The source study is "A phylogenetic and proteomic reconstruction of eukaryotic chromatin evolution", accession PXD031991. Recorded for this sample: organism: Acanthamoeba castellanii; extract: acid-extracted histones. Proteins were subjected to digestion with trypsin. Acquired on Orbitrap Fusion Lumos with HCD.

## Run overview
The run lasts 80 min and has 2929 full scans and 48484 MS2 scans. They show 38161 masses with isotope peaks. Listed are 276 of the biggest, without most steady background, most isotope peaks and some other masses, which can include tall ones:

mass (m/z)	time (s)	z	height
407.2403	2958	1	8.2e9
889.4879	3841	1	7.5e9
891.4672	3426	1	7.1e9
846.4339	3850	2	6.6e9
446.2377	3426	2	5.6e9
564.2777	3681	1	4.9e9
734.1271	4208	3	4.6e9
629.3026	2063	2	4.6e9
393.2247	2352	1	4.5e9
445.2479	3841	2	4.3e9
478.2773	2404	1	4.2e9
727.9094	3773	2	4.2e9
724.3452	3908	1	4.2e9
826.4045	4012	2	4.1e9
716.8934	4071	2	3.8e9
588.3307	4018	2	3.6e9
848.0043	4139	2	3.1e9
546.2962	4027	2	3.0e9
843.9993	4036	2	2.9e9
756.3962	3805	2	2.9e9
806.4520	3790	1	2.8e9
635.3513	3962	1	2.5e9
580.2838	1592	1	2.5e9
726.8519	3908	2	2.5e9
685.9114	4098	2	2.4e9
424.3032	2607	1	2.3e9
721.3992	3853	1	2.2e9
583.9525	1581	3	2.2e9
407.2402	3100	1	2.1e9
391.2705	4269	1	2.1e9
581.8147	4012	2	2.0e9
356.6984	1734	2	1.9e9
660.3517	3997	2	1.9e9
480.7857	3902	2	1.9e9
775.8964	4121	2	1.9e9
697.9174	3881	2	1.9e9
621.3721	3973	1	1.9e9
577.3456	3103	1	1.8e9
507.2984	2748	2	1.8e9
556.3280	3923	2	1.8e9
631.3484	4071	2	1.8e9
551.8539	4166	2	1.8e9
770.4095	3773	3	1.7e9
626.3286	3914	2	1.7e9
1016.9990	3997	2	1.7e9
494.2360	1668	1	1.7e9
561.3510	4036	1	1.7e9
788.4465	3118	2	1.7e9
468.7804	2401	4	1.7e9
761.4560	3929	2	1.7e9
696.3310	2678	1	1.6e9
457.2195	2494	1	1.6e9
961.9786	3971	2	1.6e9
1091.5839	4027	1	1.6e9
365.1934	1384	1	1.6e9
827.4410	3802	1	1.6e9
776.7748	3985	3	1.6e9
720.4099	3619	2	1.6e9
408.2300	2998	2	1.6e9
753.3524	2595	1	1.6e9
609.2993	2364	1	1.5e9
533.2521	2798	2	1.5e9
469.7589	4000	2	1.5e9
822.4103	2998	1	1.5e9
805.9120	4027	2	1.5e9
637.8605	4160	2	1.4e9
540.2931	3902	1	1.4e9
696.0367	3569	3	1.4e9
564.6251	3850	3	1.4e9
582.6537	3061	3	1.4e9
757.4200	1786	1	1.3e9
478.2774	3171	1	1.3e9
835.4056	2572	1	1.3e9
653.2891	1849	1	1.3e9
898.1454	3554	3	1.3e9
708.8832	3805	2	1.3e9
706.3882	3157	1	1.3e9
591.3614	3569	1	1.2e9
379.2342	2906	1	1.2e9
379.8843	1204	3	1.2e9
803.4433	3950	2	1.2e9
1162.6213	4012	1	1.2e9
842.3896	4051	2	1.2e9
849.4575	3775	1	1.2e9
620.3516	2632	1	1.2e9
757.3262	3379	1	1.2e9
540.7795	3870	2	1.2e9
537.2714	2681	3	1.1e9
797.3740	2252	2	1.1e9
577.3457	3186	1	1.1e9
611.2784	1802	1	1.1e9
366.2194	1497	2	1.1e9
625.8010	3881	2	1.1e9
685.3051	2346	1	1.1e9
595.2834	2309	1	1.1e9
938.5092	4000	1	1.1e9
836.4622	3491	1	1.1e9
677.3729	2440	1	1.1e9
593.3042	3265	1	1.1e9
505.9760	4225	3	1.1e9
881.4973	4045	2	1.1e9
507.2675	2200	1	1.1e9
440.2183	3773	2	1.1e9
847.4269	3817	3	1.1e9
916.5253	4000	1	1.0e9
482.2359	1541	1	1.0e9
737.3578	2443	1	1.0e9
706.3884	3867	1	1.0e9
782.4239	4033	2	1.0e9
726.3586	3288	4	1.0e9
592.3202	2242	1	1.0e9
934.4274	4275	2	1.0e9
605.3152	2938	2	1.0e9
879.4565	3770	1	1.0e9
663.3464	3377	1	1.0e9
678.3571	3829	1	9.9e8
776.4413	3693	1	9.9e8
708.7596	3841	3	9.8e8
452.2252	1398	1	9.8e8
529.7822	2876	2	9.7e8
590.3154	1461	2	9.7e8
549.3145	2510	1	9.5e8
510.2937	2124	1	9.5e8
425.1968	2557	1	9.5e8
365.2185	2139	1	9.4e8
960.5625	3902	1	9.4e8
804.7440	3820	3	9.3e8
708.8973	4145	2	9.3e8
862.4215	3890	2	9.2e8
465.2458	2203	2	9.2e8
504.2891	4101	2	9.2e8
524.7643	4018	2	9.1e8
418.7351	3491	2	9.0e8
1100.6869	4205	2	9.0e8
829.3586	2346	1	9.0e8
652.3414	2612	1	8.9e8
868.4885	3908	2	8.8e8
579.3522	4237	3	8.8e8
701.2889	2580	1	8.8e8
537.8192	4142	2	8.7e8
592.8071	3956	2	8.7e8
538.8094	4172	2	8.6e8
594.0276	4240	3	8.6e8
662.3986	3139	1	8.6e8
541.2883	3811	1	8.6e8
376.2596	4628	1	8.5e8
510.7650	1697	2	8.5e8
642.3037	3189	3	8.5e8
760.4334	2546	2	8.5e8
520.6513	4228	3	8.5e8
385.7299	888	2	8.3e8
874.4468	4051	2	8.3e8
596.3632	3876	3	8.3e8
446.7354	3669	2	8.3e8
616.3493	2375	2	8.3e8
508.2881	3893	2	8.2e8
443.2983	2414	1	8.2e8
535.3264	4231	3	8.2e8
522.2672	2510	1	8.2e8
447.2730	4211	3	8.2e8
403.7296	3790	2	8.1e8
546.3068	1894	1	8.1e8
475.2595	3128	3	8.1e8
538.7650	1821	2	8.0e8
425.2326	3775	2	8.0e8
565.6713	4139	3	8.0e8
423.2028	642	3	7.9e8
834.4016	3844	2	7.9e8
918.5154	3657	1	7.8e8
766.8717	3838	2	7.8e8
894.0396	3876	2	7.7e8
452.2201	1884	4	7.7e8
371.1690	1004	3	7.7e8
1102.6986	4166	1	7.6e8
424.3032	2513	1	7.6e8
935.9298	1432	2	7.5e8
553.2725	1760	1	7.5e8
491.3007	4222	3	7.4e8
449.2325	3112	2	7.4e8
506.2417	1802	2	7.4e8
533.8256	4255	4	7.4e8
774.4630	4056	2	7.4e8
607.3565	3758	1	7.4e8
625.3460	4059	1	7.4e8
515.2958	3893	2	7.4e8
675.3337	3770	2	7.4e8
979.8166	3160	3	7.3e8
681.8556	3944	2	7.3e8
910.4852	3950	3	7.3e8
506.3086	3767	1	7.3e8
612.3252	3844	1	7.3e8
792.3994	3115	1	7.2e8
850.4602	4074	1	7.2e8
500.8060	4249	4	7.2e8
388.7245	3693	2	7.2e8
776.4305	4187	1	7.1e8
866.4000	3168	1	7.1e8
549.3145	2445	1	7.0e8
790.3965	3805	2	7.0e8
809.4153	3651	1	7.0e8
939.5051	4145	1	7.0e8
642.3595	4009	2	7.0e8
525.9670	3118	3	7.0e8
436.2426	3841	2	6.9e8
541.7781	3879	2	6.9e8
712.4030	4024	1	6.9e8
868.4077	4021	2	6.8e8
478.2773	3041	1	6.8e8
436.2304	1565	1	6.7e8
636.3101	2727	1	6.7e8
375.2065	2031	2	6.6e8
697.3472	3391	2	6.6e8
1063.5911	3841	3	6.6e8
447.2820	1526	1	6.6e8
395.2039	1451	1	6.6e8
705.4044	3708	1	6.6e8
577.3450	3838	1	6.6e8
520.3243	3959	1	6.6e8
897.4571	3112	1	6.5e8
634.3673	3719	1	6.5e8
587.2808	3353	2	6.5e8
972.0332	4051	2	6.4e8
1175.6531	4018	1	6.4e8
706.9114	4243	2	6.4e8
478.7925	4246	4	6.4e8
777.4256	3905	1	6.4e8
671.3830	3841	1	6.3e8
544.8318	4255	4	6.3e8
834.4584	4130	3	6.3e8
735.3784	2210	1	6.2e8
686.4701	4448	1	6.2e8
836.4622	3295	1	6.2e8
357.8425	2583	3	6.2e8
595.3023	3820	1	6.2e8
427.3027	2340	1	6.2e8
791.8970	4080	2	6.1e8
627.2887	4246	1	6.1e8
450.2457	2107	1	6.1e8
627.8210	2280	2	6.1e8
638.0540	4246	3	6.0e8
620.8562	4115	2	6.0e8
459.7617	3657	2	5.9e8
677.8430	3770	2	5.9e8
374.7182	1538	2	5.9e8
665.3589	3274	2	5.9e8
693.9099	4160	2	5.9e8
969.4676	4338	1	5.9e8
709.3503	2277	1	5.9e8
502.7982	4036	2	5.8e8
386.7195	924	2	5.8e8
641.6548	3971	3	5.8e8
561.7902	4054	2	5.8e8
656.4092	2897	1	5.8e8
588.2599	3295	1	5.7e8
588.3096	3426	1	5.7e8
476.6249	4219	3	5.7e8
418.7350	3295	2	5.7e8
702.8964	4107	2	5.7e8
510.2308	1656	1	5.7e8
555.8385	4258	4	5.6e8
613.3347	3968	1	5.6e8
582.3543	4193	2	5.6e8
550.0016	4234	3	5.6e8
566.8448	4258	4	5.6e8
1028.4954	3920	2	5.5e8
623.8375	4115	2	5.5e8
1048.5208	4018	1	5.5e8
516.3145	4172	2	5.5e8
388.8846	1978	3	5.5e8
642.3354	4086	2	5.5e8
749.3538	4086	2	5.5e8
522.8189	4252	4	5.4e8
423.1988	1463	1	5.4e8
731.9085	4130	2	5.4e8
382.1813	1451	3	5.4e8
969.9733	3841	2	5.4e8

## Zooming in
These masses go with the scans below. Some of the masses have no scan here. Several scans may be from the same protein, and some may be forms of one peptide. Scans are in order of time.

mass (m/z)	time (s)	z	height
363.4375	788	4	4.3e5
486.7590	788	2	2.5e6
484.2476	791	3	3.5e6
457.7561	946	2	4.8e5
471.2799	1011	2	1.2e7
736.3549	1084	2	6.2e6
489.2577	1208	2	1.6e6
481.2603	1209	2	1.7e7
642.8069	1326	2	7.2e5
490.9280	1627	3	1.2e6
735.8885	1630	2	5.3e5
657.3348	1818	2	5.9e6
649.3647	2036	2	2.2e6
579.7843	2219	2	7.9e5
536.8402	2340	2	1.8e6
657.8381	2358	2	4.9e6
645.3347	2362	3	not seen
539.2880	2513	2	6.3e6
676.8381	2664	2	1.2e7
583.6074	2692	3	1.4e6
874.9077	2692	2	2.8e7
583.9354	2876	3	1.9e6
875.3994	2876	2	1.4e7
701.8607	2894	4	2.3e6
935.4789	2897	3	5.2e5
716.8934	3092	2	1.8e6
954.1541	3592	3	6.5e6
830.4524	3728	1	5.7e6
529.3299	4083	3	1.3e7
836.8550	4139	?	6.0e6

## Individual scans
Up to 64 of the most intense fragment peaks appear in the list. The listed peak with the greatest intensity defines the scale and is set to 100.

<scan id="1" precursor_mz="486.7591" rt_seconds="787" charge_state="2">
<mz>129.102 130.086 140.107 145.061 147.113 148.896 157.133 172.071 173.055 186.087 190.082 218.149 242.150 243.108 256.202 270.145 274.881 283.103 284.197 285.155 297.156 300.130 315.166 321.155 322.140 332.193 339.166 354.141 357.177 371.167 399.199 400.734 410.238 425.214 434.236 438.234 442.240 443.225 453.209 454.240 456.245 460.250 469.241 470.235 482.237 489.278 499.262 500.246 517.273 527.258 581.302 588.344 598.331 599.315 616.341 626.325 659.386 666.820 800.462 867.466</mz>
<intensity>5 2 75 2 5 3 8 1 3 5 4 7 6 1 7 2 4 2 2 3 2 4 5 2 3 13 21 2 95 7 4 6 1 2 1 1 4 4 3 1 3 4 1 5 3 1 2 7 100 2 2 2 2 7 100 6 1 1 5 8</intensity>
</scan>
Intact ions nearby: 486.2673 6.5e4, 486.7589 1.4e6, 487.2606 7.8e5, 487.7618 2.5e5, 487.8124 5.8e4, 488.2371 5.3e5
Annotated peaks: y1 +K = 147.113, y2 +A = 218.149, y3 +N = 332.193, y4 +Q = 460.250, y5 +G = 517.273, y6 +V = 616.341, y7 +K[+56.0262] = 800.462, y7²⁺ = 400.734, b2 +DG = 173.055, b3 +K[+56.0262] = 357.177, b4 +V = 456.245, y1-H2O = 129.102, y1-NH3 = 130.086, y3-NH3 = 315.166, y4-H2O = 442.240, y4-NH3 = 443.225, y5-NH3 = 500.246, y6-NH3 = 599.315, b3-H2O = 339.166, b4-H2O = 438.234, a2 = 145.061, int. GQ = 186.087, int. GK[+56.0262] = 242.150, int. QN = 243.108, int. K[+56.0262]V-CO = 256.202, int. K[+56.0262]V = 284.197, int. VGQ = 285.155, int. GQN = 300.130, int. GQNA = 371.167, int. VGQN = 399.199
Candidate: DGK[+56.0262]VGQNAK (90%)
Protein: TRAM domain-containing protein (NVIE_003690, A0A060HGU0, Nitrososphaera viennensis)

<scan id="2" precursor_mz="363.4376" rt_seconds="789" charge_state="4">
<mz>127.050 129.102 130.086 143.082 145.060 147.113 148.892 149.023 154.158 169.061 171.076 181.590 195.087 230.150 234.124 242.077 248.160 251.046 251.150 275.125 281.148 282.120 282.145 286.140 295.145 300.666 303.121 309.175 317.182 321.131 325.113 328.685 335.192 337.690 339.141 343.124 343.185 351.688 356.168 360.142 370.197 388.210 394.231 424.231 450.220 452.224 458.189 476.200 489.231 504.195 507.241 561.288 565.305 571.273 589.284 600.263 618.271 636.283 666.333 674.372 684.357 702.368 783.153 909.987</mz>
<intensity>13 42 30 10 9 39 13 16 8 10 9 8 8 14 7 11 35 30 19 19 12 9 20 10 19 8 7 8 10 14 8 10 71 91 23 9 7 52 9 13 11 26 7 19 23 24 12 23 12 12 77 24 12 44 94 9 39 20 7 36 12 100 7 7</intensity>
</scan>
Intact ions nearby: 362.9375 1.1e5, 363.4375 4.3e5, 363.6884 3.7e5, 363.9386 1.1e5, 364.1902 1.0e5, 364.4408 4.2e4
Annotated peaks: y1 +K = 147.113, y2 +T = 248.160, y3 +S = 335.192, y4 +D = 450.220, y5 +G = 507.241, y6 +E = 636.283, b2 +IH = 251.150, b3 +H = 388.210, b6 +GSG = 589.284, b6²⁺ = 295.145, b7 +L = 702.368, b7²⁺ = 351.688, y1-H2O = 129.102, y1-NH3 = 130.086, y2-H2O = 230.150, y3-H2O = 317.182, y5-H2O = 489.231, y6-H2O = 618.271, b3-H2O = 370.197, b6-H2O = 571.273, b6-H2O²⁺ = 286.140, b7-H2O = 684.357, a6 = 561.288, a7 = 674.372, int. GS-H2O = 127.050, int. GS = 145.060, int. HG = 195.087, int. HH = 275.125, int. HGS = 282.120, int. HGSG = 339.141
Candidate: IHHGSGLLEGDSTK (99%)
Protein: C2H2-type domain-containing protein (NVIE_014000, A0A060HK21, Nitrososphaera viennensis)

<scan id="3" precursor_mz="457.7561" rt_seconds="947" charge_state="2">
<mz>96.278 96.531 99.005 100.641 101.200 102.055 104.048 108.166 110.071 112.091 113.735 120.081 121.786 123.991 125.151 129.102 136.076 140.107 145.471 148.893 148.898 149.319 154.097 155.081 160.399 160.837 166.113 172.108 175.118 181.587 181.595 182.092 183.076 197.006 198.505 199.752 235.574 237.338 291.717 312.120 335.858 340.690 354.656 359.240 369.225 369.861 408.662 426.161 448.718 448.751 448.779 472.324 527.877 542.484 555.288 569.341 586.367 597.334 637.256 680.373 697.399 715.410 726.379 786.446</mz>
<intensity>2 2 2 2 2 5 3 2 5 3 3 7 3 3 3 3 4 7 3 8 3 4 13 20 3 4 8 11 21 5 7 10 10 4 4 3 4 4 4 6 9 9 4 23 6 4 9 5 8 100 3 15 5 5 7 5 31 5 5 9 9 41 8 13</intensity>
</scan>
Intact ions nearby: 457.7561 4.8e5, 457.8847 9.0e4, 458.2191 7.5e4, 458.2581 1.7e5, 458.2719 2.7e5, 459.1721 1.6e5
Annotated peaks: y1 +R = 175.118, y2 +K[+56.0262] = 359.240, y3 +L = 472.324, y4 +N = 586.367, y5 +E = 715.410, y6 +A = 786.446, y4-NH3 = 569.341, y5-H2O = 697.399, b2-H2O = 182.092, b2-NH3 = 183.076, b3-NH3 = 312.120, b4-NH3 = 426.161, a2 = 172.108, p-H2O²⁺ = 448.751, imm(E) = 102.055
Candidate: QAENLK[+56.0262]R (90%)
Protein: A-type ATP synthase subunit E (atpE, A0A060HIZ5, Nitrososphaera viennensis)

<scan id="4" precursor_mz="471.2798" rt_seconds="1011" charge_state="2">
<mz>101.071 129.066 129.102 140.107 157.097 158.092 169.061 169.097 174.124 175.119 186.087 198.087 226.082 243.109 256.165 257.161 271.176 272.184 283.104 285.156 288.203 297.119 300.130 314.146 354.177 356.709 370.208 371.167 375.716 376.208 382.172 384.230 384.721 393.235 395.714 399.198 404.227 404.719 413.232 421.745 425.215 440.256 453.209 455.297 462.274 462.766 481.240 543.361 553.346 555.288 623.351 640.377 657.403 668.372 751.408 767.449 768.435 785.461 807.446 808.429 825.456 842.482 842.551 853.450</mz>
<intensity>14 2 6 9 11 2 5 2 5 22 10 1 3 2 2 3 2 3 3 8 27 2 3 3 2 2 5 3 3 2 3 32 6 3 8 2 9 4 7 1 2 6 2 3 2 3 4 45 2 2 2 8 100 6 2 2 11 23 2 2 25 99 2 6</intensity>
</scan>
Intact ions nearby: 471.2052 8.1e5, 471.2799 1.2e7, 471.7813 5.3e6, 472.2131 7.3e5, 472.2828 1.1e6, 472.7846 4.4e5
Annotated peaks: y1 +R = 175.119, y2 +I = 288.203, y4 +AK[+56.0262] = 543.361, y4²⁺ = 272.184, y5 +N = 657.403, y6 +Q = 785.461, y6²⁺ = 393.235, y7 +G = 842.482, y7²⁺ = 421.745, b2 +VG = 157.097, b3 +Q = 285.156, b4 +N = 399.198, y1-NH3 = 158.092, y2-NH3 = 271.176, y3-NH3 = 455.297, y5-NH3 = 640.377, y6-NH3 = 768.435, y6-NH3²⁺ = 384.721, y7-NH3 = 825.456, y7-NH3²⁺ = 413.232, b4-NH3 = 382.172, b5-NH3 = 453.209, a2 = 129.102, a3 = 257.161, p-H2O²⁺ = 462.274, p-NH3²⁺ = 462.766, int. GQ = 186.087, int. QN = 243.109, int. AK[+56.0262] = 256.165, int. GQN = 300.130, int. QNA = 314.146, int. NAK[+56.0262] = 370.208, int. GQNA = 371.167, imm(Q) = 101.071
Candidate: VGQNAK[+56.0262]IR (90%)
Protein: TRAM domain-containing protein (NVIE_003690, A0A060HGU0, Nitrososphaera viennensis)

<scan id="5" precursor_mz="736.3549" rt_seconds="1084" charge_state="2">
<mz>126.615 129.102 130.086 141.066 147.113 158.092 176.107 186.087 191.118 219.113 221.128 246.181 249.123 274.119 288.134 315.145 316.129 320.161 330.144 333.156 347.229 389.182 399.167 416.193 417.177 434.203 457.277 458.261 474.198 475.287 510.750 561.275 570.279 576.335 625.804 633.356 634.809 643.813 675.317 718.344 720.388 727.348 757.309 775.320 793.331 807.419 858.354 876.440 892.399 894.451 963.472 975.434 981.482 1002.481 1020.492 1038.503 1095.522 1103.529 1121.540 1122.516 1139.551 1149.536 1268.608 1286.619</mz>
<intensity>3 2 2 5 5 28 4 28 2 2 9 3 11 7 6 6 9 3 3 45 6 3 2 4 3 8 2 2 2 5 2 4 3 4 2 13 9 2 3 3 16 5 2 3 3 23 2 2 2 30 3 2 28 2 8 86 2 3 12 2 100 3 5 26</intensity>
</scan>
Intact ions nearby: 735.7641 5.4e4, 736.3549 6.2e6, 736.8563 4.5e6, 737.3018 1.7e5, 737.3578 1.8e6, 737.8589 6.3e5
Annotated peaks: y1 +K = 147.113, y2 +V = 246.181, y3 +T = 347.229, y4 +Q = 475.287, y5 +T = 576.335, y6 +G = 633.356, y7 +S = 720.388, y8 +S = 807.419, y9 +S = 894.451, y10 +S = 981.482, y11 +G = 1038.503, y12 +T = 1139.551, y12²⁺ = 570.279, y13 +F = 1286.619, y13²⁺ = 643.813, b2 +NA = 186.087, b3 +F = 333.156, b4 +T = 434.203, y1-H2O = 129.102, y1-NH3 = 130.086, y4-H2O = 457.277, y4-NH3 = 458.261, y9-H2O = 876.440, y10-H2O = 963.472, y11-H2O = 1020.492, y11-H2O²⁺ = 510.750, y12-H2O = 1121.540, y12-NH3 = 1122.516, y12-H2O²⁺ = 561.275, y13-H2O = 1268.608, y13-H2O²⁺ = 634.809, b3-H2O = 315.145, b3-NH3 = 316.129, b4-H2O = 416.193, b4-NH3 = 417.177, b5-NH3 = 474.198, a2 = 158.092, p-H2O²⁺ = 727.348, int. AF-CO = 191.118, int. AF = 219.113, int. FT-CO = 221.128, int. FT = 249.123, int. AFT = 320.161
Candidate: NAFTGSSSSGTQTVK (99%)
Protein: Uncharacterized protein (NVIE_027290, A0A060HPE4, Nitrososphaera viennensis)

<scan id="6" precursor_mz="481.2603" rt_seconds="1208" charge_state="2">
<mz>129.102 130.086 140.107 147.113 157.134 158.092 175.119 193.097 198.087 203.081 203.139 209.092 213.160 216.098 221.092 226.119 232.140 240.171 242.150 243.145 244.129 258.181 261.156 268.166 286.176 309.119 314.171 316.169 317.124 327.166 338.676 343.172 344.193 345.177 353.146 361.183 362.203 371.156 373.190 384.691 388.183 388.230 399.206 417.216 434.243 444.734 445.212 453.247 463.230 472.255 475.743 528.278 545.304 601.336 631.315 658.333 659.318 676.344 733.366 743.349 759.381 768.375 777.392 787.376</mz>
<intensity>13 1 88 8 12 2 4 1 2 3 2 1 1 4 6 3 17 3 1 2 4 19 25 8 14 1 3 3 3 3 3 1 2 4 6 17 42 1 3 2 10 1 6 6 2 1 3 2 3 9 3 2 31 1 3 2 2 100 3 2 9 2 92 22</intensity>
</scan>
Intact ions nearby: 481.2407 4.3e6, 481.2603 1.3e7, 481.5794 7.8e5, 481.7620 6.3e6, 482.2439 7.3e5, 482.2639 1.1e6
Annotated peaks: y1 +R = 175.119, y2 +G = 232.140, y3 +E = 361.183, y4 +K[+56.0262] = 545.304, y5 +M = 676.344, y5²⁺ = 338.676, y6 +T = 777.392, b2 +K[+56.0262]T = 286.176, b3 +M = 417.216, b4 +K[+56.0262] = 601.336, y1-NH3 = 158.092, y3-H2O = 343.172, y4-NH3 = 528.278, y5-H2O = 658.333, y5-NH3 = 659.318, y6-H2O = 759.381, b2-H2O = 268.166, b3-H2O = 399.206, a1 = 157.134, a2 = 258.181, p-H2O²⁺ = 472.255, int. K[+56.0262]E = 314.171, int. MK[+56.0262] = 316.169, int. MK[+56.0262]E = 445.212
Candidate: K[+56.0262]TMK[+56.0262]EGR (85%); alternatively [+56.0262]-KTMK[+56.0262]EGR (5%)
Same sequence; the site is what is uncertain.
Protein: Large ribosomal subunit protein eL42 (rpl44e, A0A060HUA7, Nitrososphaera viennensis)

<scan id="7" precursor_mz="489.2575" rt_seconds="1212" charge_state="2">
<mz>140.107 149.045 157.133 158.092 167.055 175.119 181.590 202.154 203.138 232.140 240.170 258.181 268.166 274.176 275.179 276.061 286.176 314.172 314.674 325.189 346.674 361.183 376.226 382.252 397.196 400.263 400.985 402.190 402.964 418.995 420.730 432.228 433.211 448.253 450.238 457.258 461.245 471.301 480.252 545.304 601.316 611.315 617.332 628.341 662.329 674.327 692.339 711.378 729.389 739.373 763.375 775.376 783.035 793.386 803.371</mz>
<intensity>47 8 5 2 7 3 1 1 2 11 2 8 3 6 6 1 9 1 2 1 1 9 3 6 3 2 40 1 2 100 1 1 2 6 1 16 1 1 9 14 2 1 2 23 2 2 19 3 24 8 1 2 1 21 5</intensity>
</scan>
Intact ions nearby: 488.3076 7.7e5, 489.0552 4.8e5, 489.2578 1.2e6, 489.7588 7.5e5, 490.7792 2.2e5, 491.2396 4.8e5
Against scan 6, the neutral mass is about 15.99 Da heavier. Recurring here: scan 6's b2, y1, y2, y3 and y4. Shifted by that mass, divided by the ion's charge: that scan's b3 to 433.211, b4 to 617.332, y5 to 692.339, y5²⁺ to 346.674, y6 to 793.386.
Annotated peaks: y1 +R = 175.119, y2 +G = 232.140, y3 +E = 361.183, y4 +K[+56.0262] = 545.304, y5 +M[+15.9949] = 692.339, y5²⁺ = 346.674, y6 +T = 793.386, y6²⁺ = 397.196, b2 +K[+56.0262]T = 286.176, b3 +M[+15.9949] = 433.211, b4 +K[+56.0262] = 617.332, y1-NH3 = 158.092, y5-CH4SO = 628.341, y5-H2O = 674.327, y5-CH4SO²⁺ = 314.674, y6-CH4SO = 729.389, y6-H2O = 775.376, b2-H2O = 268.166, a1 = 157.133, a2 = 258.181, p-CH4SO²⁺ = 457.258, p-H2O²⁺ = 480.252
Candidate: K[+56.0262]TM[+15.9949]K[+56.0262]EGR (75%); alternatively [+56.0262]-KTM[+15.9949]K[+56.0262]EGR (15%)
Same sequence; the site is what is uncertain.
Protein: Large ribosomal subunit protein eL42 (rpl44e, A0A060HUA7, Nitrososphaera viennensis)

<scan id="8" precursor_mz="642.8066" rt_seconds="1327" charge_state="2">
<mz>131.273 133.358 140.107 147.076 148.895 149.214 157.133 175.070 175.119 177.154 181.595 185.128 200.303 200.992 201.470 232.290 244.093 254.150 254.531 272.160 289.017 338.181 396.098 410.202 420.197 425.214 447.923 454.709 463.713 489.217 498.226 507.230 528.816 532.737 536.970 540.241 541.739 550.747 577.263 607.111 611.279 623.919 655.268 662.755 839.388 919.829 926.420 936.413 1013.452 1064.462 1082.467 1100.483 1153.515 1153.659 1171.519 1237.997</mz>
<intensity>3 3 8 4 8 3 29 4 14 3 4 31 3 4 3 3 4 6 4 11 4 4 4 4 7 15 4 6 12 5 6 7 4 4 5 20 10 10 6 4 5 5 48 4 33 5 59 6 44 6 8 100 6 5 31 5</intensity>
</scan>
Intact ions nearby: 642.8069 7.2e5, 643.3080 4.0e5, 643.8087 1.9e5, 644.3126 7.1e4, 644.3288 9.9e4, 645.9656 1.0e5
Annotated peaks: y1 +R = 175.119, y2 +Y = 338.181, y3 +S = 425.214, y4 +D = 540.241, y5 +D = 655.268, y6 +K[+56.0262] = 839.388, y6²⁺ = 420.197, y7 +S = 926.420, y7²⁺ = 463.713, y8 +S = 1013.452, y8²⁺ = 507.230, y9 +S = 1100.483, y9²⁺ = 550.747, y10 +A = 1171.519, b2 +LA = 185.128, b3 +S = 272.160, y7-H2O²⁺ = 454.709, y8-H2O²⁺ = 498.226, y9-H2O = 1082.467, y9-H2O²⁺ = 541.739, y10-H2O = 1153.515, y10-H2O²⁺ = 577.263, b3-H2O = 254.150, a2 = 157.133, int. SS-CO = 147.076, int. SS = 175.070
Candidate: LASSSK[+56.0262]DDSYR (90%)
Protein: A-type ATP synthase subunit E (atpE, A0A060HIZ5, Nitrososphaera viennensis)

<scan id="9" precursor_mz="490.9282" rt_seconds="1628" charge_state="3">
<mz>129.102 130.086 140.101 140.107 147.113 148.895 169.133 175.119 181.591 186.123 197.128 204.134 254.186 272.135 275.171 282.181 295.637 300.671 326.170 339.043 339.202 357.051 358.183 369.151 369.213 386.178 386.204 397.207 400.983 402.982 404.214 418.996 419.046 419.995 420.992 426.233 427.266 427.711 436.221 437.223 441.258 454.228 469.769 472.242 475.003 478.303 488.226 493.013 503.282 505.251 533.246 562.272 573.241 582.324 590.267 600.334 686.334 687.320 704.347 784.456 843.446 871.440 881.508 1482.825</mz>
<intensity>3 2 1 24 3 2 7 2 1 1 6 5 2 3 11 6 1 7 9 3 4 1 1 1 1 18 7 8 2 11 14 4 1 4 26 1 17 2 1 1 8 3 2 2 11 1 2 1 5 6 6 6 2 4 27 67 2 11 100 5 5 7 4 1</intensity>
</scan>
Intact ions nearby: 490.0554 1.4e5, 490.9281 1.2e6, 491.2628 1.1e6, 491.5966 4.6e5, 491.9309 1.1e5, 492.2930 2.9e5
Annotated peaks: y1 +K = 147.113, y2 +G = 204.134, y3 +A = 275.171, y4 +E = 404.214, y5 +V = 503.282, y6 +P = 600.334, y6²⁺ = 300.671, y7 +K[+56.0262] = 784.456, y8 +P = 881.508, y8²⁺ = 441.258, y9²⁺ +G = 469.769, b2 +RD = 272.135, b3 +N = 386.178, b4 +F = 533.246, b5 +G = 590.267, b5²⁺ = 295.637, b6 +P = 687.320, b7 +K[+56.0262] = 871.440, b7²⁺ = 436.221, y1-H2O = 129.102, y1-NH3 = 130.086, y2-H2O = 186.123, y4-H2O = 386.204, y6-H2O = 582.324, b3-NH3 = 369.151, b5-NH3 = 573.241, b7-NH3²⁺ = 427.711, a3 = 358.183, a4 = 505.251, a5 = 562.272, a7 = 843.446, int. PV-CO = 169.133, int. PV = 197.128, int. PK[+56.0262]-CO = 254.186, int. PK[+56.0262] = 282.181, int. PVE = 326.170, int. GPK[+56.0262] = 339.202, int. PVEA = 397.207, int. PVEAG = 454.228, int. PK[+56.0262]PV = 478.303
Candidate: RDNFGPK[+56.0262]PVEAGK (90%)
Protein: TRAM domain-containing protein (NVIE_003690, A0A060HGU0, Nitrososphaera viennensis)

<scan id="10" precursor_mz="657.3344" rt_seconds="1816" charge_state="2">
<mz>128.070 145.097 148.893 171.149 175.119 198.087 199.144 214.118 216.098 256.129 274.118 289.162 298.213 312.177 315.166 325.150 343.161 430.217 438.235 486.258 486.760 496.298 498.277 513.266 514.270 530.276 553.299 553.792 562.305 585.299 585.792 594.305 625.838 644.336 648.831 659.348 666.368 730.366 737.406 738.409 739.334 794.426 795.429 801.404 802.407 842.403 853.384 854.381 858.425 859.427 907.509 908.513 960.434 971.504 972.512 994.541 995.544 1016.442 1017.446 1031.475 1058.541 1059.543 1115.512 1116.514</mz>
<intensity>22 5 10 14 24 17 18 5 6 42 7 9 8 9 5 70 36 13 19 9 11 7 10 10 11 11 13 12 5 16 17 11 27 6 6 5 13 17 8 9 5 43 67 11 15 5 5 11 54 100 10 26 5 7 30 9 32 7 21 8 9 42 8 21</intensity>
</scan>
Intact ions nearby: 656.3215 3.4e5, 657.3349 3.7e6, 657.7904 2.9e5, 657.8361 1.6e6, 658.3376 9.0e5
Annotated peaks: y1 +R = 175.119, y3 +GG = 289.162, y7 = 739.334, y8 +N = 853.384, y9 +Y = 1016.442, y10 +V = 1115.512, b2 +VV = 199.144, b3 +V = 298.213, a2 = 171.149
Candidate: VVVYNTYADGGR (65%); alternatively something else (35%)
Protein: DUF2024 family protein (NVIE_026300, A0A060HK63, Nitrososphaera viennensis), if the peptide is right

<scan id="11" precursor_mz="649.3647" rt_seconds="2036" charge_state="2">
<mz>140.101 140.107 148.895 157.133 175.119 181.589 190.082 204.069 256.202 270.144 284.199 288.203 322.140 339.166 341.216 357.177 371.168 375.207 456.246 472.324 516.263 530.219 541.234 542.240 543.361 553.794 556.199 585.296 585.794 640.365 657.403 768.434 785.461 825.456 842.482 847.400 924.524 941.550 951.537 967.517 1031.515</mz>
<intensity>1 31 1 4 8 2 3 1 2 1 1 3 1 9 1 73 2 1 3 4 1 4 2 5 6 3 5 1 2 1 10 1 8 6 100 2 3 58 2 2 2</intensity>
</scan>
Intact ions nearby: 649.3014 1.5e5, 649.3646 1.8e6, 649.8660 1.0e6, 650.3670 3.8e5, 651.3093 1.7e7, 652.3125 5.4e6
Against scan 1, this peptide measures about 325.21 Da heavier. Recurring here: that scan's b3 and b4. Shifted by that mass: scan 1's y1 to 472.324 (y3 here), y2 to 543.361 (y4 here), y3 to 657.403 (y5 here), y4 to 785.461 (y6 here), y5 to 842.482 (y7 here).
Annotated peaks: y1 +R = 175.119, y2 +I = 288.203, y3 +K[+56.0262] = 472.324, y4 +A = 543.361, y5 +N = 657.403, y6 +Q = 785.461, y7 +G = 842.482, y8 +V = 941.550, b3 +DGK[+56.0262] = 357.177, b4 +V = 456.246, y6-NH3 = 768.434, y7-NH3 = 825.456, y8-NH3 = 924.524, b3-H2O = 339.166, b10-NH3²⁺ = 553.794, p-H2O²⁺ = 640.365, int. K[+56.0262]V-CO = 256.202, int. K[+56.0262]V = 284.199, int. GK[+56.0262]V = 341.216, int. GQNA = 371.168
Candidate: DGK[+56.0262]VGQNAK[+56.0262]IR (90%)
Protein: TRAM domain-containing protein (NVIE_003690, A0A060HGU0, Nitrososphaera viennensis)

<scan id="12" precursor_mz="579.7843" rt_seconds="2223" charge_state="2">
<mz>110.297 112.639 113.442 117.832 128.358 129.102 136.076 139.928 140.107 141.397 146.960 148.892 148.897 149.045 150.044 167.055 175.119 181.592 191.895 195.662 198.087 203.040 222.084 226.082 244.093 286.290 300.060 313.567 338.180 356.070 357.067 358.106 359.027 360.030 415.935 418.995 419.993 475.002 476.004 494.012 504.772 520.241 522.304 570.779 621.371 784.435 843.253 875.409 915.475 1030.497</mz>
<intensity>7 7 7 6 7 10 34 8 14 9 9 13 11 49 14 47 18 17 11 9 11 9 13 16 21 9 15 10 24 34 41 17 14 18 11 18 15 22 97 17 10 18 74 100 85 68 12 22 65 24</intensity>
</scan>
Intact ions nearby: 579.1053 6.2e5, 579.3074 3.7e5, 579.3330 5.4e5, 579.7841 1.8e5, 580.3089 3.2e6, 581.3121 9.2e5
Annotated peaks: y1 +R = 175.119, y2 +Y = 338.180, y3 +K[+56.0262] = 522.304, y4 +V = 621.371, y5 +Y = 784.435, y6 +M = 915.475, y7 +D = 1030.497, b2 +QD = 244.093, b2-H2O = 226.082, b3-NH3 = 358.106, p-H2O²⁺ = 570.779, imm(Y) = 136.076
Candidate: QDMYVK[+56.0262]YR (90%)
Protein: Uncharacterized protein (NVIE_027290, A0A060HPE4, Nitrososphaera viennensis)

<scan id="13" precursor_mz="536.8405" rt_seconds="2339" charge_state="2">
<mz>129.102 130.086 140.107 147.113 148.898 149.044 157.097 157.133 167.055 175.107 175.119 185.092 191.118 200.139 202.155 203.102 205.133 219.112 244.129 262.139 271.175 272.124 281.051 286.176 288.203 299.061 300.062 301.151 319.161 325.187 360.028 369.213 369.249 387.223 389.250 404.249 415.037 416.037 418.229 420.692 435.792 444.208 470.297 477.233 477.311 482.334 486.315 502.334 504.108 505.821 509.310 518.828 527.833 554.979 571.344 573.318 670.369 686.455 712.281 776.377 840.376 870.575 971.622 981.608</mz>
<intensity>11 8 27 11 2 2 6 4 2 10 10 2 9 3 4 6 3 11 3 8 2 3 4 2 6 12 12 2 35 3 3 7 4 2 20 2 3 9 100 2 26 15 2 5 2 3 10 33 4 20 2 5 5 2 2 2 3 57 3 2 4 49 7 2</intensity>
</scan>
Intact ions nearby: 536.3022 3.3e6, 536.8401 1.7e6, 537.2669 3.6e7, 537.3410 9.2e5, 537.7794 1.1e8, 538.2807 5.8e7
Annotated peaks: y1 +R = 175.119, y2 +L = 288.203, y3 +T = 389.250, y4 +I = 502.334, y5 +K[+56.0262] = 686.455, y6 +K[+56.0262] = 870.575, y6²⁺ = 435.792, y7 +T = 971.622, y7²⁺ = 486.315, b2 +TT = 203.102, b3 +K[+56.0262] = 387.223, b4 +K[+56.0262] = 571.344, b4²⁺ = 286.176, y2-NH3 = 271.175, y7-H2O²⁺ = 477.311, b2-H2O = 185.092, b3-H2O = 369.213, a2 = 175.107, p-H2O²⁺ = 527.833, int. K[+56.0262]K[+56.0262] = 369.249, int. TK[+56.0262]K[+56.0262] = 470.297, int. K[+56.0262]K[+56.0262]I = 482.334
Candidate: TTK[+56.0262]K[+56.0262]ITLR (90%)
Protein: Large ribosomal subunit protein eL42 (rpl44e, A0A060HUA7, Nitrososphaera viennensis)

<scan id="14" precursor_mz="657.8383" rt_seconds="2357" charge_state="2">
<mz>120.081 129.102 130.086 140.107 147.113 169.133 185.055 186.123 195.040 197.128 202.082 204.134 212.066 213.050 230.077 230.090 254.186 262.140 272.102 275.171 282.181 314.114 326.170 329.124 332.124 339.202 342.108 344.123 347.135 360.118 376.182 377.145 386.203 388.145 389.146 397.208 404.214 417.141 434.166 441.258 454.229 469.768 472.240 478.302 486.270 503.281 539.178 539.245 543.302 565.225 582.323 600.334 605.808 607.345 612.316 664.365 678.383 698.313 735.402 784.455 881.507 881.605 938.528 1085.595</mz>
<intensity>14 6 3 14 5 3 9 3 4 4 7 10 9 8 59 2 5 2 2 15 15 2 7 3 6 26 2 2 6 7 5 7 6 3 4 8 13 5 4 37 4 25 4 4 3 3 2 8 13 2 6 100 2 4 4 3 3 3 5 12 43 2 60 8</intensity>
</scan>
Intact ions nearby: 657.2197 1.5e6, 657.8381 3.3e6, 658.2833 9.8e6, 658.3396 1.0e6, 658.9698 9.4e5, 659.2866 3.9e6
Relative to scan 9, the neutral mass is about 156.10 Da lighter. Recurring here: scan 9's y3, y4, y5, y6, y7, y8, y8²⁺ and y9²⁺. Moved by the same mass: scan 9's b3 to 230.077 (b2 here), b4 to 377.145 (b3 here), b5 to 434.166 (b4 here).
Annotated peaks: y1 +K = 147.113, y2 +G = 204.134, y3 +A = 275.171, y4 +E = 404.214, y5 +V = 503.281, y6 +P = 600.334, y7 +K[+56.0262] = 784.455, y8 +P = 881.507, y8²⁺ = 441.258, y9 +G = 938.528, y9²⁺ = 469.768, y10 +F = 1085.595, y10²⁺ = 543.302, b2 +DN = 230.077, b3 +F = 377.145, b4 +G = 434.166, y1-H2O = 129.102, y1-NH3 = 130.086, y2-H2O = 186.123, y4-H2O = 386.203, y6-H2O = 582.323, b2-H2O = 212.066, b2-NH3 = 213.050, b3-NH3 = 360.118, b4-NH3 = 417.141, b6-NH3 = 698.313, a2 = 202.082, int. PV-CO = 169.133, int. PV = 197.128, int. PK[+56.0262]-CO = 254.186, int. PK[+56.0262] = 282.181, int. PVE = 326.170, int. GPK[+56.0262] = 339.202, int. PVEA = 397.208, int. PVEAG = 454.229, int. PK[+56.0262]PV = 478.302, int. FGPK[+56.0262] = 486.270, int. PK[+56.0262]PVE = 607.345, int. PK[+56.0262]PVEA = 678.383, imm(F) = 120.081
Candidate: DNFGPK[+56.0262]PVEAGK (90%)
Protein: TRAM domain-containing protein (NVIE_003690, A0A060HGU0, Nitrososphaera viennensis)

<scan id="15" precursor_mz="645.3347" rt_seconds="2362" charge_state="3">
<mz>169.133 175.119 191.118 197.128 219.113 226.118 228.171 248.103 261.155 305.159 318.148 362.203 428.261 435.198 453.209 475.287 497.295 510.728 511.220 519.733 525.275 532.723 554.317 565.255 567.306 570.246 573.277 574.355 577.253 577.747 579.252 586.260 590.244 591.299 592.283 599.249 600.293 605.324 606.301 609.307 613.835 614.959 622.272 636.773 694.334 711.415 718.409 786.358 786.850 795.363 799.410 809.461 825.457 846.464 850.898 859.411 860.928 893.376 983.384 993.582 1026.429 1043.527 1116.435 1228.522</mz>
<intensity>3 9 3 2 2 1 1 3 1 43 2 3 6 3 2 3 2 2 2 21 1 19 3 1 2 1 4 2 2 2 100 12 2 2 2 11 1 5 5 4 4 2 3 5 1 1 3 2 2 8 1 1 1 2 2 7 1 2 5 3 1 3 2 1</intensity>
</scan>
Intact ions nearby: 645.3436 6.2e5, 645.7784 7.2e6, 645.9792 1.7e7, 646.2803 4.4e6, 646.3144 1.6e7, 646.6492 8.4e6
Annotated peaks: y1 +R = 175.119, y5 = 605.324, y6 +I = 718.409, y7 +Q = 846.464, b2 +PV = 197.128, y9-NH3 = 1043.527, y15-NH3²⁺ = 860.928, b7-NH3 = 694.334, a2 = 169.133
Candidate: PVEAGKEYDVQITEISR (65%); alternatively something else (35%)
Protein: TRAM domain-containing protein (NVIE_003690, A0A060HGU0, Nitrososphaera viennensis), if the peptide is right

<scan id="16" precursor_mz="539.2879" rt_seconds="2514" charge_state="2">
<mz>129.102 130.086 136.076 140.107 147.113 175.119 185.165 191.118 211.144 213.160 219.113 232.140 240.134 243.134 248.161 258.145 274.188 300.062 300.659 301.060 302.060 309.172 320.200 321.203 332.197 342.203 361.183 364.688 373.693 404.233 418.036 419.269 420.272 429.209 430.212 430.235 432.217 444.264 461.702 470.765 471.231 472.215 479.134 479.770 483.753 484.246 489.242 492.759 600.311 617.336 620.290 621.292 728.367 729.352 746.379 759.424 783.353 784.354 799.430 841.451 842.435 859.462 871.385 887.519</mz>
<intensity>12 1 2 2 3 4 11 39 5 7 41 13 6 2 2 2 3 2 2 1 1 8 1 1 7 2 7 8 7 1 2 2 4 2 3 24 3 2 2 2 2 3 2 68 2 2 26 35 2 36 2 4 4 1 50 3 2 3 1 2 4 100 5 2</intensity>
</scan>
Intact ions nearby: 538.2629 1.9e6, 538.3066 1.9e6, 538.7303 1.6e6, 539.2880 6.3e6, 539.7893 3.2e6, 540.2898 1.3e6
Annotated peaks: y1 +R = 175.119, y2 +G = 232.140, y6 = 617.336, y6²⁺ = 309.172, y7 +E = 746.379, y7²⁺ = 373.693, y8 +L = 859.462, y8²⁺ = 430.235, y6-NH3 = 600.311, y6-NH3²⁺ = 300.659, y7-H2O = 728.367, y7-NH3 = 729.352, y7-H2O²⁺ = 364.688, y8-H2O = 841.451, y8-NH3 = 842.435
Candidate: ESLERASAGR selected as M+2 (60%); alternatively something else (40%)
Protein: Uncharacterized protein (GN958_ATG07640, A0A8S9UW01, Phytophthora infestans), if the peptide is right

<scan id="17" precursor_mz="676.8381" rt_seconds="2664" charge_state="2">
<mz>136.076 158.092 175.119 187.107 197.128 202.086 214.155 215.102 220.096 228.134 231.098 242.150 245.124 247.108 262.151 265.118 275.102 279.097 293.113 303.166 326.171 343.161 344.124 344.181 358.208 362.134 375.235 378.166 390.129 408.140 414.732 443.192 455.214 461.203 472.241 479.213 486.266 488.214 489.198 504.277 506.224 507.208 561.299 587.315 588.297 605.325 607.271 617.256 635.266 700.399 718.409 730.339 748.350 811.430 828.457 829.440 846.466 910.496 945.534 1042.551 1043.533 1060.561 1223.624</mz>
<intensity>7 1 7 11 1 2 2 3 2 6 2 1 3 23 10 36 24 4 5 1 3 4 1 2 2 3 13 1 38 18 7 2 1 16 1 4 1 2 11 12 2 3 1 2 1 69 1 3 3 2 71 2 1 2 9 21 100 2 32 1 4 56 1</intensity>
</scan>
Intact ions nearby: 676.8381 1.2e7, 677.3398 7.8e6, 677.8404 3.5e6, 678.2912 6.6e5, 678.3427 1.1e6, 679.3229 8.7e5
Annotated peaks: y1 +R = 175.119, y2 +S = 262.151, y3 +I = 375.235, y4 +E = 504.277, y5 +T = 605.325, y5²⁺ = 303.166, y6 +I = 718.409, y7 +Q = 846.466, y8 +V = 945.534, y9 +D = 1060.561, y10 +Y = 1223.624, b2 +EY = 293.113, b3 +D = 408.140, b4 +V = 507.208, b5 +Q = 635.266, b6 +I = 748.350, y1-NH3 = 158.092, y2-NH3 = 245.124, y3-NH3 = 358.208, y4-H2O = 486.266, y5-H2O = 587.315, y5-NH3 = 588.297, y6-H2O = 700.399, y7-H2O = 828.457, y7-NH3 = 829.440, y7-H2O²⁺ = 414.732, y9-H2O = 1042.551, y9-NH3 = 1043.533, b2-H2O = 275.102, b3-H2O = 390.129, b4-H2O = 489.198, b5-H2O = 617.256, b6-H2O = 730.339, a2 = 265.118, a4 = 479.213, a5 = 607.271, int. DV-CO = 187.107, int. QI-CO = 214.155, int. DV = 215.102, int. VQ = 228.134, int. TE = 231.098, int. QI = 242.150, int. YD = 279.097, int. ITE-H2O = 326.171, int. DVQ = 343.161, int. ITE = 344.181, int. YDV = 378.166, int. QITE = 472.241, int. YDVQ = 506.224, imm(Y) = 136.076
Candidate: EYDVQITEISR (99%)
Protein: TRAM domain-containing protein (NVIE_003690, A0A060HGU0, Nitrososphaera viennensis)

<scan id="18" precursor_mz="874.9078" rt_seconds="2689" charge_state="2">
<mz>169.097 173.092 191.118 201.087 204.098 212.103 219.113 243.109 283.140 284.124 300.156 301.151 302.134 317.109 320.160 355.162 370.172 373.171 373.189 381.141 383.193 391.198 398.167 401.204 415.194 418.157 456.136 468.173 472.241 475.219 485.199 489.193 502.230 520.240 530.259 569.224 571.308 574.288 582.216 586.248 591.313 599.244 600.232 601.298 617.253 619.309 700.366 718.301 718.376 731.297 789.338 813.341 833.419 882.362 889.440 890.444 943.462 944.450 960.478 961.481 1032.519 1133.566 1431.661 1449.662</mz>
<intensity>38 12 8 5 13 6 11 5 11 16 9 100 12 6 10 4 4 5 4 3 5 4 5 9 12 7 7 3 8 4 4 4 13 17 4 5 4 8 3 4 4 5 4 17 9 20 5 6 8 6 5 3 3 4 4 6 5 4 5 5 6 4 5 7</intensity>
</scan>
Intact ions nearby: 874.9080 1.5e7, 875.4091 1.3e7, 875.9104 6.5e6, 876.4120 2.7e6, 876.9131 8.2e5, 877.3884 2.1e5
Annotated peaks: y2 +AN = 204.098, y3 +P = 301.151, y4 +N = 415.194, y6 +SD = 617.253, y7 +T = 718.301, y8 +A = 789.338, b2 +FA = 219.113, b3 +T = 320.160, b4 +A = 391.198, b5 +E = 520.240, b6 +V = 619.309, b7 +V = 718.376, b9 +NG = 889.440, b10 +A = 960.478, y3-H2O = 283.140, y3-NH3 = 284.124, y4-NH3 = 398.167, y6-H2O = 599.244, y6-NH3 = 600.232, b4-H2O = 373.189, b5-H2O = 502.230, b6-H2O = 601.298, b7-H2O = 700.366, a2 = 191.118, a6 = 591.313, int. PA = 169.097, int. AT = 173.092, int. AE = 201.087, int. NP = 212.103, int. NGA = 243.109, int. AEV = 300.156, int. TAE = 302.134, int. SDN = 317.109, int. ATAE = 373.171, int. TAEV = 401.204, int. TSDN = 418.157, b10 M+1 = 961.481
Candidate: FATAEVVNGAATSDNPAN (99%)
Protein: TRAM domain-containing protein (NVIE_003690, A0A060HGU0, Nitrososphaera viennensis)

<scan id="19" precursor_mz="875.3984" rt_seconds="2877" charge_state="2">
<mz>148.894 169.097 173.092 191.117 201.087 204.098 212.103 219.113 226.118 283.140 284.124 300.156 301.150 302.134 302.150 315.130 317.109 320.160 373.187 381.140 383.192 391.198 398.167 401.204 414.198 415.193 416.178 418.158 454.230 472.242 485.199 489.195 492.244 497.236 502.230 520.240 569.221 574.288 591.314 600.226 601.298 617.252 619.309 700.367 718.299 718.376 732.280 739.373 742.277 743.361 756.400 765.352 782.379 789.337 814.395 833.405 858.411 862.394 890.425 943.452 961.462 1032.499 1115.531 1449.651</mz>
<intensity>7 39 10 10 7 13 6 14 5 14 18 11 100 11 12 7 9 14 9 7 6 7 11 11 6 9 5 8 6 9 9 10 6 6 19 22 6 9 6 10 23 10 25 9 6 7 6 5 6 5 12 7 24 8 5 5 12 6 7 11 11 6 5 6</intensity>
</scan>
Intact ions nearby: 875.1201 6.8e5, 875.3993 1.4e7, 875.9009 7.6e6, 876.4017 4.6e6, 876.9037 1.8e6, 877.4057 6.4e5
Compared with scan 18, the neutral mass is about 0.98 Da heavier. Recurring here: scan 18's b6, b7, y2, y3, y4, y6, y7 and y8. Shifted by that mass: scan 18's b9 to 890.425, b10 to 961.462.
Annotated peaks: y2 +AN = 204.098, y3 +P = 301.150, y4 +N = 415.193, y6 +SD = 617.252, y7 +T = 718.299, y8 +A = 789.337, b2 +FA = 219.113, b3 +T = 320.160, b4 +A = 391.198, b5 +E = 520.240, b6 +V = 619.309, b7 +V = 718.376, b8 +N[+0.9840] = 833.405, b9 +G = 890.425, b10 +A = 961.462, b11 +A = 1032.499, b15 = 1449.651, y3-H2O = 283.140, y3-NH3 = 284.124, y4-NH3 = 398.167, y6-NH3 = 600.226, b3-H2O = 302.150, b4-H2O = 373.187, b5-H2O = 502.230, b6-H2O = 601.298, b7-H2O = 700.367, b10-H2O = 943.452, b12-H2O = 1115.531, a2 = 191.117, a5 = 492.244, a6 = 591.314, int. PA = 169.097, int. AT = 173.092, int. AE = 201.087, int. NP = 212.103, int. AEV = 300.156, int. TAE = 302.134, int. N[+0.9840]GAA = 315.130, int. SDN = 317.109, int. TAEV = 401.204, int. TSDN = 418.158
Candidate: FATAEVVN[+0.9840]GAATSDNPAN (99%)
Protein: TRAM domain-containing protein (NVIE_003690, A0A060HGU0, Nitrososphaera viennensis)

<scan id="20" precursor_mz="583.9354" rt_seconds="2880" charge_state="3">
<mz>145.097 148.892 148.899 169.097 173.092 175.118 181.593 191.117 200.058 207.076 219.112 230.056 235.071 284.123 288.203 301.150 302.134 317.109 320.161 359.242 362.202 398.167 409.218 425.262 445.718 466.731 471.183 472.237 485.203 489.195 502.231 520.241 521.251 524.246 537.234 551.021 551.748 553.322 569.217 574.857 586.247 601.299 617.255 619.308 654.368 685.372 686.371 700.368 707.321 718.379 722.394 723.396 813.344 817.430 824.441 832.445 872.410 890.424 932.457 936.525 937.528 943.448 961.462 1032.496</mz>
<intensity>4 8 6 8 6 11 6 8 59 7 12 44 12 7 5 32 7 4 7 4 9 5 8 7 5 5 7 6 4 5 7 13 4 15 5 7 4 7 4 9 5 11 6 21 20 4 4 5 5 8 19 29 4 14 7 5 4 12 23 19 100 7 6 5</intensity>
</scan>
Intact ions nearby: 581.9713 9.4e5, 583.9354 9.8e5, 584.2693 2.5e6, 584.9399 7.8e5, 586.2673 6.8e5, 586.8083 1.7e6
The same neutral mass as scan 19, at another charge and at about the same time. Shared peaks include scan 19's b5, b6, b7, b9, b10, b11, y3 and y6.
Annotated peaks: y3 +PAN = 301.150, y6 +SDN = 617.255, b2 +FA = 219.112, b3 +T = 320.161, b5 +AE = 520.241, b6 +V = 619.308, b7 +V = 718.379, b9 +N[+0.9840]G = 890.424, b10 +A = 961.462, b11 +A = 1032.496, y3-NH3 = 284.123, y4-NH3 = 398.167, b5-H2O = 502.231, b6-H2O = 601.299, b7-H2O = 700.368, b9-H2O = 872.410, b10-H2O = 943.448, a2 = 191.117, int. TAE = 302.134, int. SDN = 317.109
Candidate: FATAEVVN[+0.9840]GAATSDNPAN (95%)
Protein: TRAM domain-containing protein (NVIE_003690, A0A060HGU0, Nitrososphaera viennensis)

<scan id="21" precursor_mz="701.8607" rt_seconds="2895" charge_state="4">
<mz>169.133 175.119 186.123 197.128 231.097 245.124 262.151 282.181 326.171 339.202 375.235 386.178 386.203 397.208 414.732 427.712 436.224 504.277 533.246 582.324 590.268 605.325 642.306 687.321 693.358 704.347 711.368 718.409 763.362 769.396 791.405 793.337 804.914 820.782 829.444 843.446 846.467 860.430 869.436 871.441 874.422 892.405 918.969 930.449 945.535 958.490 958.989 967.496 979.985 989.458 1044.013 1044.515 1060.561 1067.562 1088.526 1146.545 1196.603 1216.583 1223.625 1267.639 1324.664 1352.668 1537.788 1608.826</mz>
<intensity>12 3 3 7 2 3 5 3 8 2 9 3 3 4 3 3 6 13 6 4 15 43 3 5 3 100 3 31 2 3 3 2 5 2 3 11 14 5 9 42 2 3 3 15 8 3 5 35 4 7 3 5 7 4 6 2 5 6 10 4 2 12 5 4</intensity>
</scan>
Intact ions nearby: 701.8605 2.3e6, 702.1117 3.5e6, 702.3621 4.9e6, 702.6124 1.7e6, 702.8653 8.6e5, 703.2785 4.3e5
Relative to scan 9, this peptide measures about 1333.65 Da heavier. The peaks in common include scan 9's b3, b4, b5, b6, b7 and b7²⁺. Moved by the same mass, divided by the ion's charge: scan 9's y2 to 1537.788 (y13 here), y3 to 1608.826 (y14 here), y6²⁺ to 967.496 (y17²⁺ here).
Annotated peaks: y1 +R = 175.119, y2 +S = 262.151, y3 +I = 375.235, y4 +E = 504.277, y5 +T = 605.325, y6 +I = 718.409, y7 +Q = 846.467, y8 +V = 945.535, y9 +D = 1060.561, y10 +Y = 1223.625, y11 +E = 1352.668, y13 +GK = 1537.788, y13²⁺ = 769.396, y14 +A = 1608.826, y14²⁺ = 804.914, y15²⁺ +E = 869.436, y16²⁺ +V = 918.969, y17²⁺ +P = 967.496, b3 +RDN = 386.178, b4 +F = 533.246, b5 +G = 590.268, b6 +P = 687.321, b7 +K[+56.0262] = 871.441, b7²⁺ = 436.224, b9 +PV = 1067.562, b10 +E = 1196.603, b11 +A = 1267.639, b12 +G = 1324.664, b14²⁺ +KE = 791.405, b16²⁺ +YD = 930.449, b17²⁺ +V = 979.985, b18²⁺ +Q = 1044.013, y2-NH3 = 245.124, y7-NH3 = 829.444, y7-H2O²⁺ = 414.732, y15-H2O²⁺ = 860.430, y17-H2O²⁺ = 958.490, y17-NH3²⁺ = 958.989, b7-NH3²⁺ = 427.712, a7 = 843.446, int. PV-CO = 169.133, int. GK = 186.123, int. PV = 197.128, int. TE = 231.097, int. PK[+56.0262] = 282.181, int. PVE = 326.171, int. GPK[+56.0262] = 339.202, int. EAGK = 386.203, int. PVEA = 397.208, int. PVEAGK = 582.324, b18²⁺ M+1 = 1044.515
Candidate: RDNFGPK[+56.0262]PVEAGKEYDVQITEISR (90%)
Protein: TRAM domain-containing protein (NVIE_003690, A0A060HGU0, Nitrososphaera viennensis)

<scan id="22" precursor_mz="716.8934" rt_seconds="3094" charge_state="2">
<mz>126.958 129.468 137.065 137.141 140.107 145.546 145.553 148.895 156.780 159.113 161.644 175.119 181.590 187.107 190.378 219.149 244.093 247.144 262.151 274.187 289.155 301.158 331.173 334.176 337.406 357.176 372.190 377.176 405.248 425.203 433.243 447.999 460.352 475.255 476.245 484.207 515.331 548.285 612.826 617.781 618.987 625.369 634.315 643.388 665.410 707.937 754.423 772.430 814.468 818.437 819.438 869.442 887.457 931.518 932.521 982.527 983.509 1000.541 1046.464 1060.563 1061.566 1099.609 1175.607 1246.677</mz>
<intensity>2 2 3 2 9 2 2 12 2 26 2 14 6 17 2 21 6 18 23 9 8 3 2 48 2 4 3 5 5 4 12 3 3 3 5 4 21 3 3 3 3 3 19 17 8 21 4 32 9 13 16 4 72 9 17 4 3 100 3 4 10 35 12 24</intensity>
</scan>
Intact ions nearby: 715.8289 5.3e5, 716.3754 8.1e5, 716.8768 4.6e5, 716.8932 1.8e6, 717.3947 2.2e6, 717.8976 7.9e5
Annotated peaks: y1 +R = 175.119, y2 +V = 274.187, y4 +GK[+56.0262] = 515.331, y5 +Q = 643.388, y6 +E = 772.430, y7 +D = 887.457, y8 +L = 1000.541, y9 +V = 1099.609, y10 +F = 1246.677, b2 +SV = 187.107, b3 +F = 334.176, b4 +V = 433.243, y6-H2O = 754.423, y7-H2O = 869.442, y8-H2O = 982.527, y8-NH3 = 983.509, a2 = 159.113, a4 = 405.248, int. VF-CO = 219.149, int. VF = 247.144, int. FVLD = 475.255
Candidate: SVFVLDEQGK[+56.0262]VR (90%)
Protein: Alkyl hydroperoxide reductase (NVIE_013750, A0A060HG58, Nitrososphaera viennensis)

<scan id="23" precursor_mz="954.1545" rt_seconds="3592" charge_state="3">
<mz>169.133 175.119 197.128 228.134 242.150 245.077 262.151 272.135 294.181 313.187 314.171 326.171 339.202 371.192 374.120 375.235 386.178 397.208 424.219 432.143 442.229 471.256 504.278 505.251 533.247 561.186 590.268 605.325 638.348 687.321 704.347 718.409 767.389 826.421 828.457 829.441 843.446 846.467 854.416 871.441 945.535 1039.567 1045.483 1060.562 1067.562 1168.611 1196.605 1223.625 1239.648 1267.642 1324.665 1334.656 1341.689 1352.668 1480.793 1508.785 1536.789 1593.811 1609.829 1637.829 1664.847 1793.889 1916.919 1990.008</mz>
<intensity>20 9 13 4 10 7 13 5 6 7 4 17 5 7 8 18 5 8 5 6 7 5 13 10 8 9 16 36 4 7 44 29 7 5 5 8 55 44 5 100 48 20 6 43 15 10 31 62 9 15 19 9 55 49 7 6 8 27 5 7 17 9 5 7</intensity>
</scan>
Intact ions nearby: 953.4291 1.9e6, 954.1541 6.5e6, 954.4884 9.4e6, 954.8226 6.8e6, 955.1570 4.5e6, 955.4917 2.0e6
Against scan 21, the neutral mass is about 56.03 Da heavier. Recurring here: that scan's y4, y5, y6, y7, y8, y9, y10 and y11. Shifted by that mass: scan 21's y13 to 1593.811, y14 to 1664.847.
Annotated peaks: y1 +R = 175.119, y2 +S = 262.151, y3 +I = 375.235, y4 +E = 504.278, y5 +T = 605.325, y6 +I = 718.409, y7 +Q = 846.467, y8 +V = 945.535, y9 +D = 1060.562, y10 +Y = 1223.625, y11 +E = 1352.668, y12 +K[+56.0262] = 1536.789, y13 +G = 1593.811, y14 +A = 1664.847, y15 +E = 1793.889, y17 +PV = 1990.008, b2 +RD = 272.135, b3 +N = 386.178, b4 +F = 533.247, b5 +G = 590.268, b6 +P = 687.321, b7 +K[+56.0262] = 871.441, b9 +PV = 1067.562, b10 +E = 1196.605, b11 +A = 1267.642, b12 +G = 1324.665, b13 +K[+56.0262] = 1508.785, b14 +E = 1637.829, y7-H2O = 828.457, y7-NH3 = 829.441, y11-H2O = 1334.656, b7-NH3 = 854.416, a4 = 505.251, a7 = 843.446, a9 = 1039.567, a10 = 1168.611, a11 = 1239.648, a13 = 1480.793, a14 = 1609.829, int. PV-CO = 169.133, int. PV = 197.128, int. VQ = 228.134, int. GK[+56.0262] = 242.150, int. AGK[+56.0262] = 313.187, int. K[+56.0262]E = 314.171, int. PVE = 326.171, int. GPK[+56.0262] = 339.202, int. GK[+56.0262]E = 371.192, int. PVEA = 397.208, int. EAGK[+56.0262] = 442.229, int. PVEAGK[+56.0262] = 638.348
Candidate: RDNFGPK[+56.0262]PVEAGK[+56.0262]EYDVQITEISR (90%)
Protein: TRAM domain-containing protein (NVIE_003690, A0A060HGU0, Nitrososphaera viennensis)

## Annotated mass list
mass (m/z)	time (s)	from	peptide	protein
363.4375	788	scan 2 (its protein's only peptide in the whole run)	IHHGSGLLEGDSTK	C2H2-type domain-containing protein (A0A060HK21) (rests on one peptide)
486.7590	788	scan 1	DGK[+56.0262]VGQNAK	TRAM domain-containing protein (A0A060HGU0)
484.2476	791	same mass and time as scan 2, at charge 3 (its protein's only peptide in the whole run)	IHHGSGLLEGDSTK	C2H2-type domain-containing protein (A0A060HK21) (rests on one peptide)
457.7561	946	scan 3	QAENLK[+56.0262]R	atpE
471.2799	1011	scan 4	VGQNAK[+56.0262]IR	TRAM domain-containing protein (A0A060HGU0)
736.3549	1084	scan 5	NAFTGSSSSGTQTVK	Uncharacterized protein (A0A060HPE4)
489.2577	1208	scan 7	K[+56.0262]TM[+15.9949]K[+56.0262]EGR (site uncertain)	rpl44e
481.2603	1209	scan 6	K[+56.0262]TMK[+56.0262]EGR (site uncertain)	rpl44e
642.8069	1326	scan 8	LASSSK[+56.0262]DDSYR	atpE
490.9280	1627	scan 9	RDNFGPK[+56.0262]PVEAGK	TRAM domain-containing protein (A0A060HGU0)
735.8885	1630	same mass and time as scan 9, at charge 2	RDNFGPK[+56.0262]PVEAGK	TRAM domain-containing protein (A0A060HGU0)
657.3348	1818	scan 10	VVVYNTYADGGR (uncertain)	DUF2024 family protein (A0A060HK63), if the peptide is right
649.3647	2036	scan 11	DGK[+56.0262]VGQNAK[+56.0262]IR	TRAM domain-containing protein (A0A060HGU0)
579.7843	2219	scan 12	QDMYVK[+56.0262]YR	Uncharacterized protein (A0A060HPE4)
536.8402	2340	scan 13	TTK[+56.0262]K[+56.0262]ITLR	rpl44e
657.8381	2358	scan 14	DNFGPK[+56.0262]PVEAGK	TRAM domain-containing protein (A0A060HGU0)
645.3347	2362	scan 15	PVEAGKEYDVQITEISR (uncertain)	TRAM domain-containing protein (A0A060HGU0), if the peptide is right
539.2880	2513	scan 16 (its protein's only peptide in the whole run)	ESLERASAGR selected as M+2 (uncertain)	Uncharacterized protein (A0A8S9UW01), if the peptide is right (rests on one peptide)
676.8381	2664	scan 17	EYDVQITEISR	TRAM domain-containing protein (A0A060HGU0)
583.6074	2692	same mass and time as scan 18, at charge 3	FATAEVVNGAATSDNPAN	TRAM domain-containing protein (A0A060HGU0)
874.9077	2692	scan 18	FATAEVVNGAATSDNPAN	TRAM domain-containing protein (A0A060HGU0)
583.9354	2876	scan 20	FATAEVVN[+0.9840]GAATSDNPAN	TRAM domain-containing protein (A0A060HGU0)
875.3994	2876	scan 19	FATAEVVN[+0.9840]GAATSDNPAN	TRAM domain-containing protein (A0A060HGU0)
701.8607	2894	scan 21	RDNFGPK[+56.0262]PVEAGKEYDVQITEISR	TRAM domain-containing protein (A0A060HGU0)
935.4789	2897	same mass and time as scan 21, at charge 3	RDNFGPK[+56.0262]PVEAGKEYDVQITEISR	TRAM domain-containing protein (A0A060HGU0)
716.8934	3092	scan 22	SVFVLDEQGK[+56.0262]VR	Alkyl hydroperoxide reductase (A0A060HG58)
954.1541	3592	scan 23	RDNFGPK[+56.0262]PVEAGK[+56.0262]EYDVQITEISR	TRAM domain-containing protein (A0A060HGU0)
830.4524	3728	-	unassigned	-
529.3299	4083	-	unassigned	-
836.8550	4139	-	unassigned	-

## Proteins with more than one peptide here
- Scans 1, 4, 9, 11, 14, 17, 18, 19, 20, 21 and 23: 8 peptides of TRAM domain-containing protein (NVIE_003690, A0A060HGU0, Nitrososphaera viennensis). These scans cover residues 11-34, 51-61 and 69-86 of its 86 residues. Scan 15 may belong here too.
- Scans 3 and 8: 2 peptides of A-type ATP synthase subunit E (atpE, A0A060HIZ5, Nitrososphaera viennensis). These scans cover residues 58-64 and 97-107 of its 208 residues.
- Scans 5 and 12: 2 peptides of Uncharacterized protein (NVIE_027290, A0A060HPE4, Nitrososphaera viennensis). These scans cover residues 137-144 and 394-408 of its 482 residues.
- Scans 6, 7 and 13: 2 peptides of Large ribosomal subunit protein eL42 (rpl44e, A0A060HUA7, Nitrososphaera viennensis). These scans cover residues 61-68 and 77-83 of its 90 residues.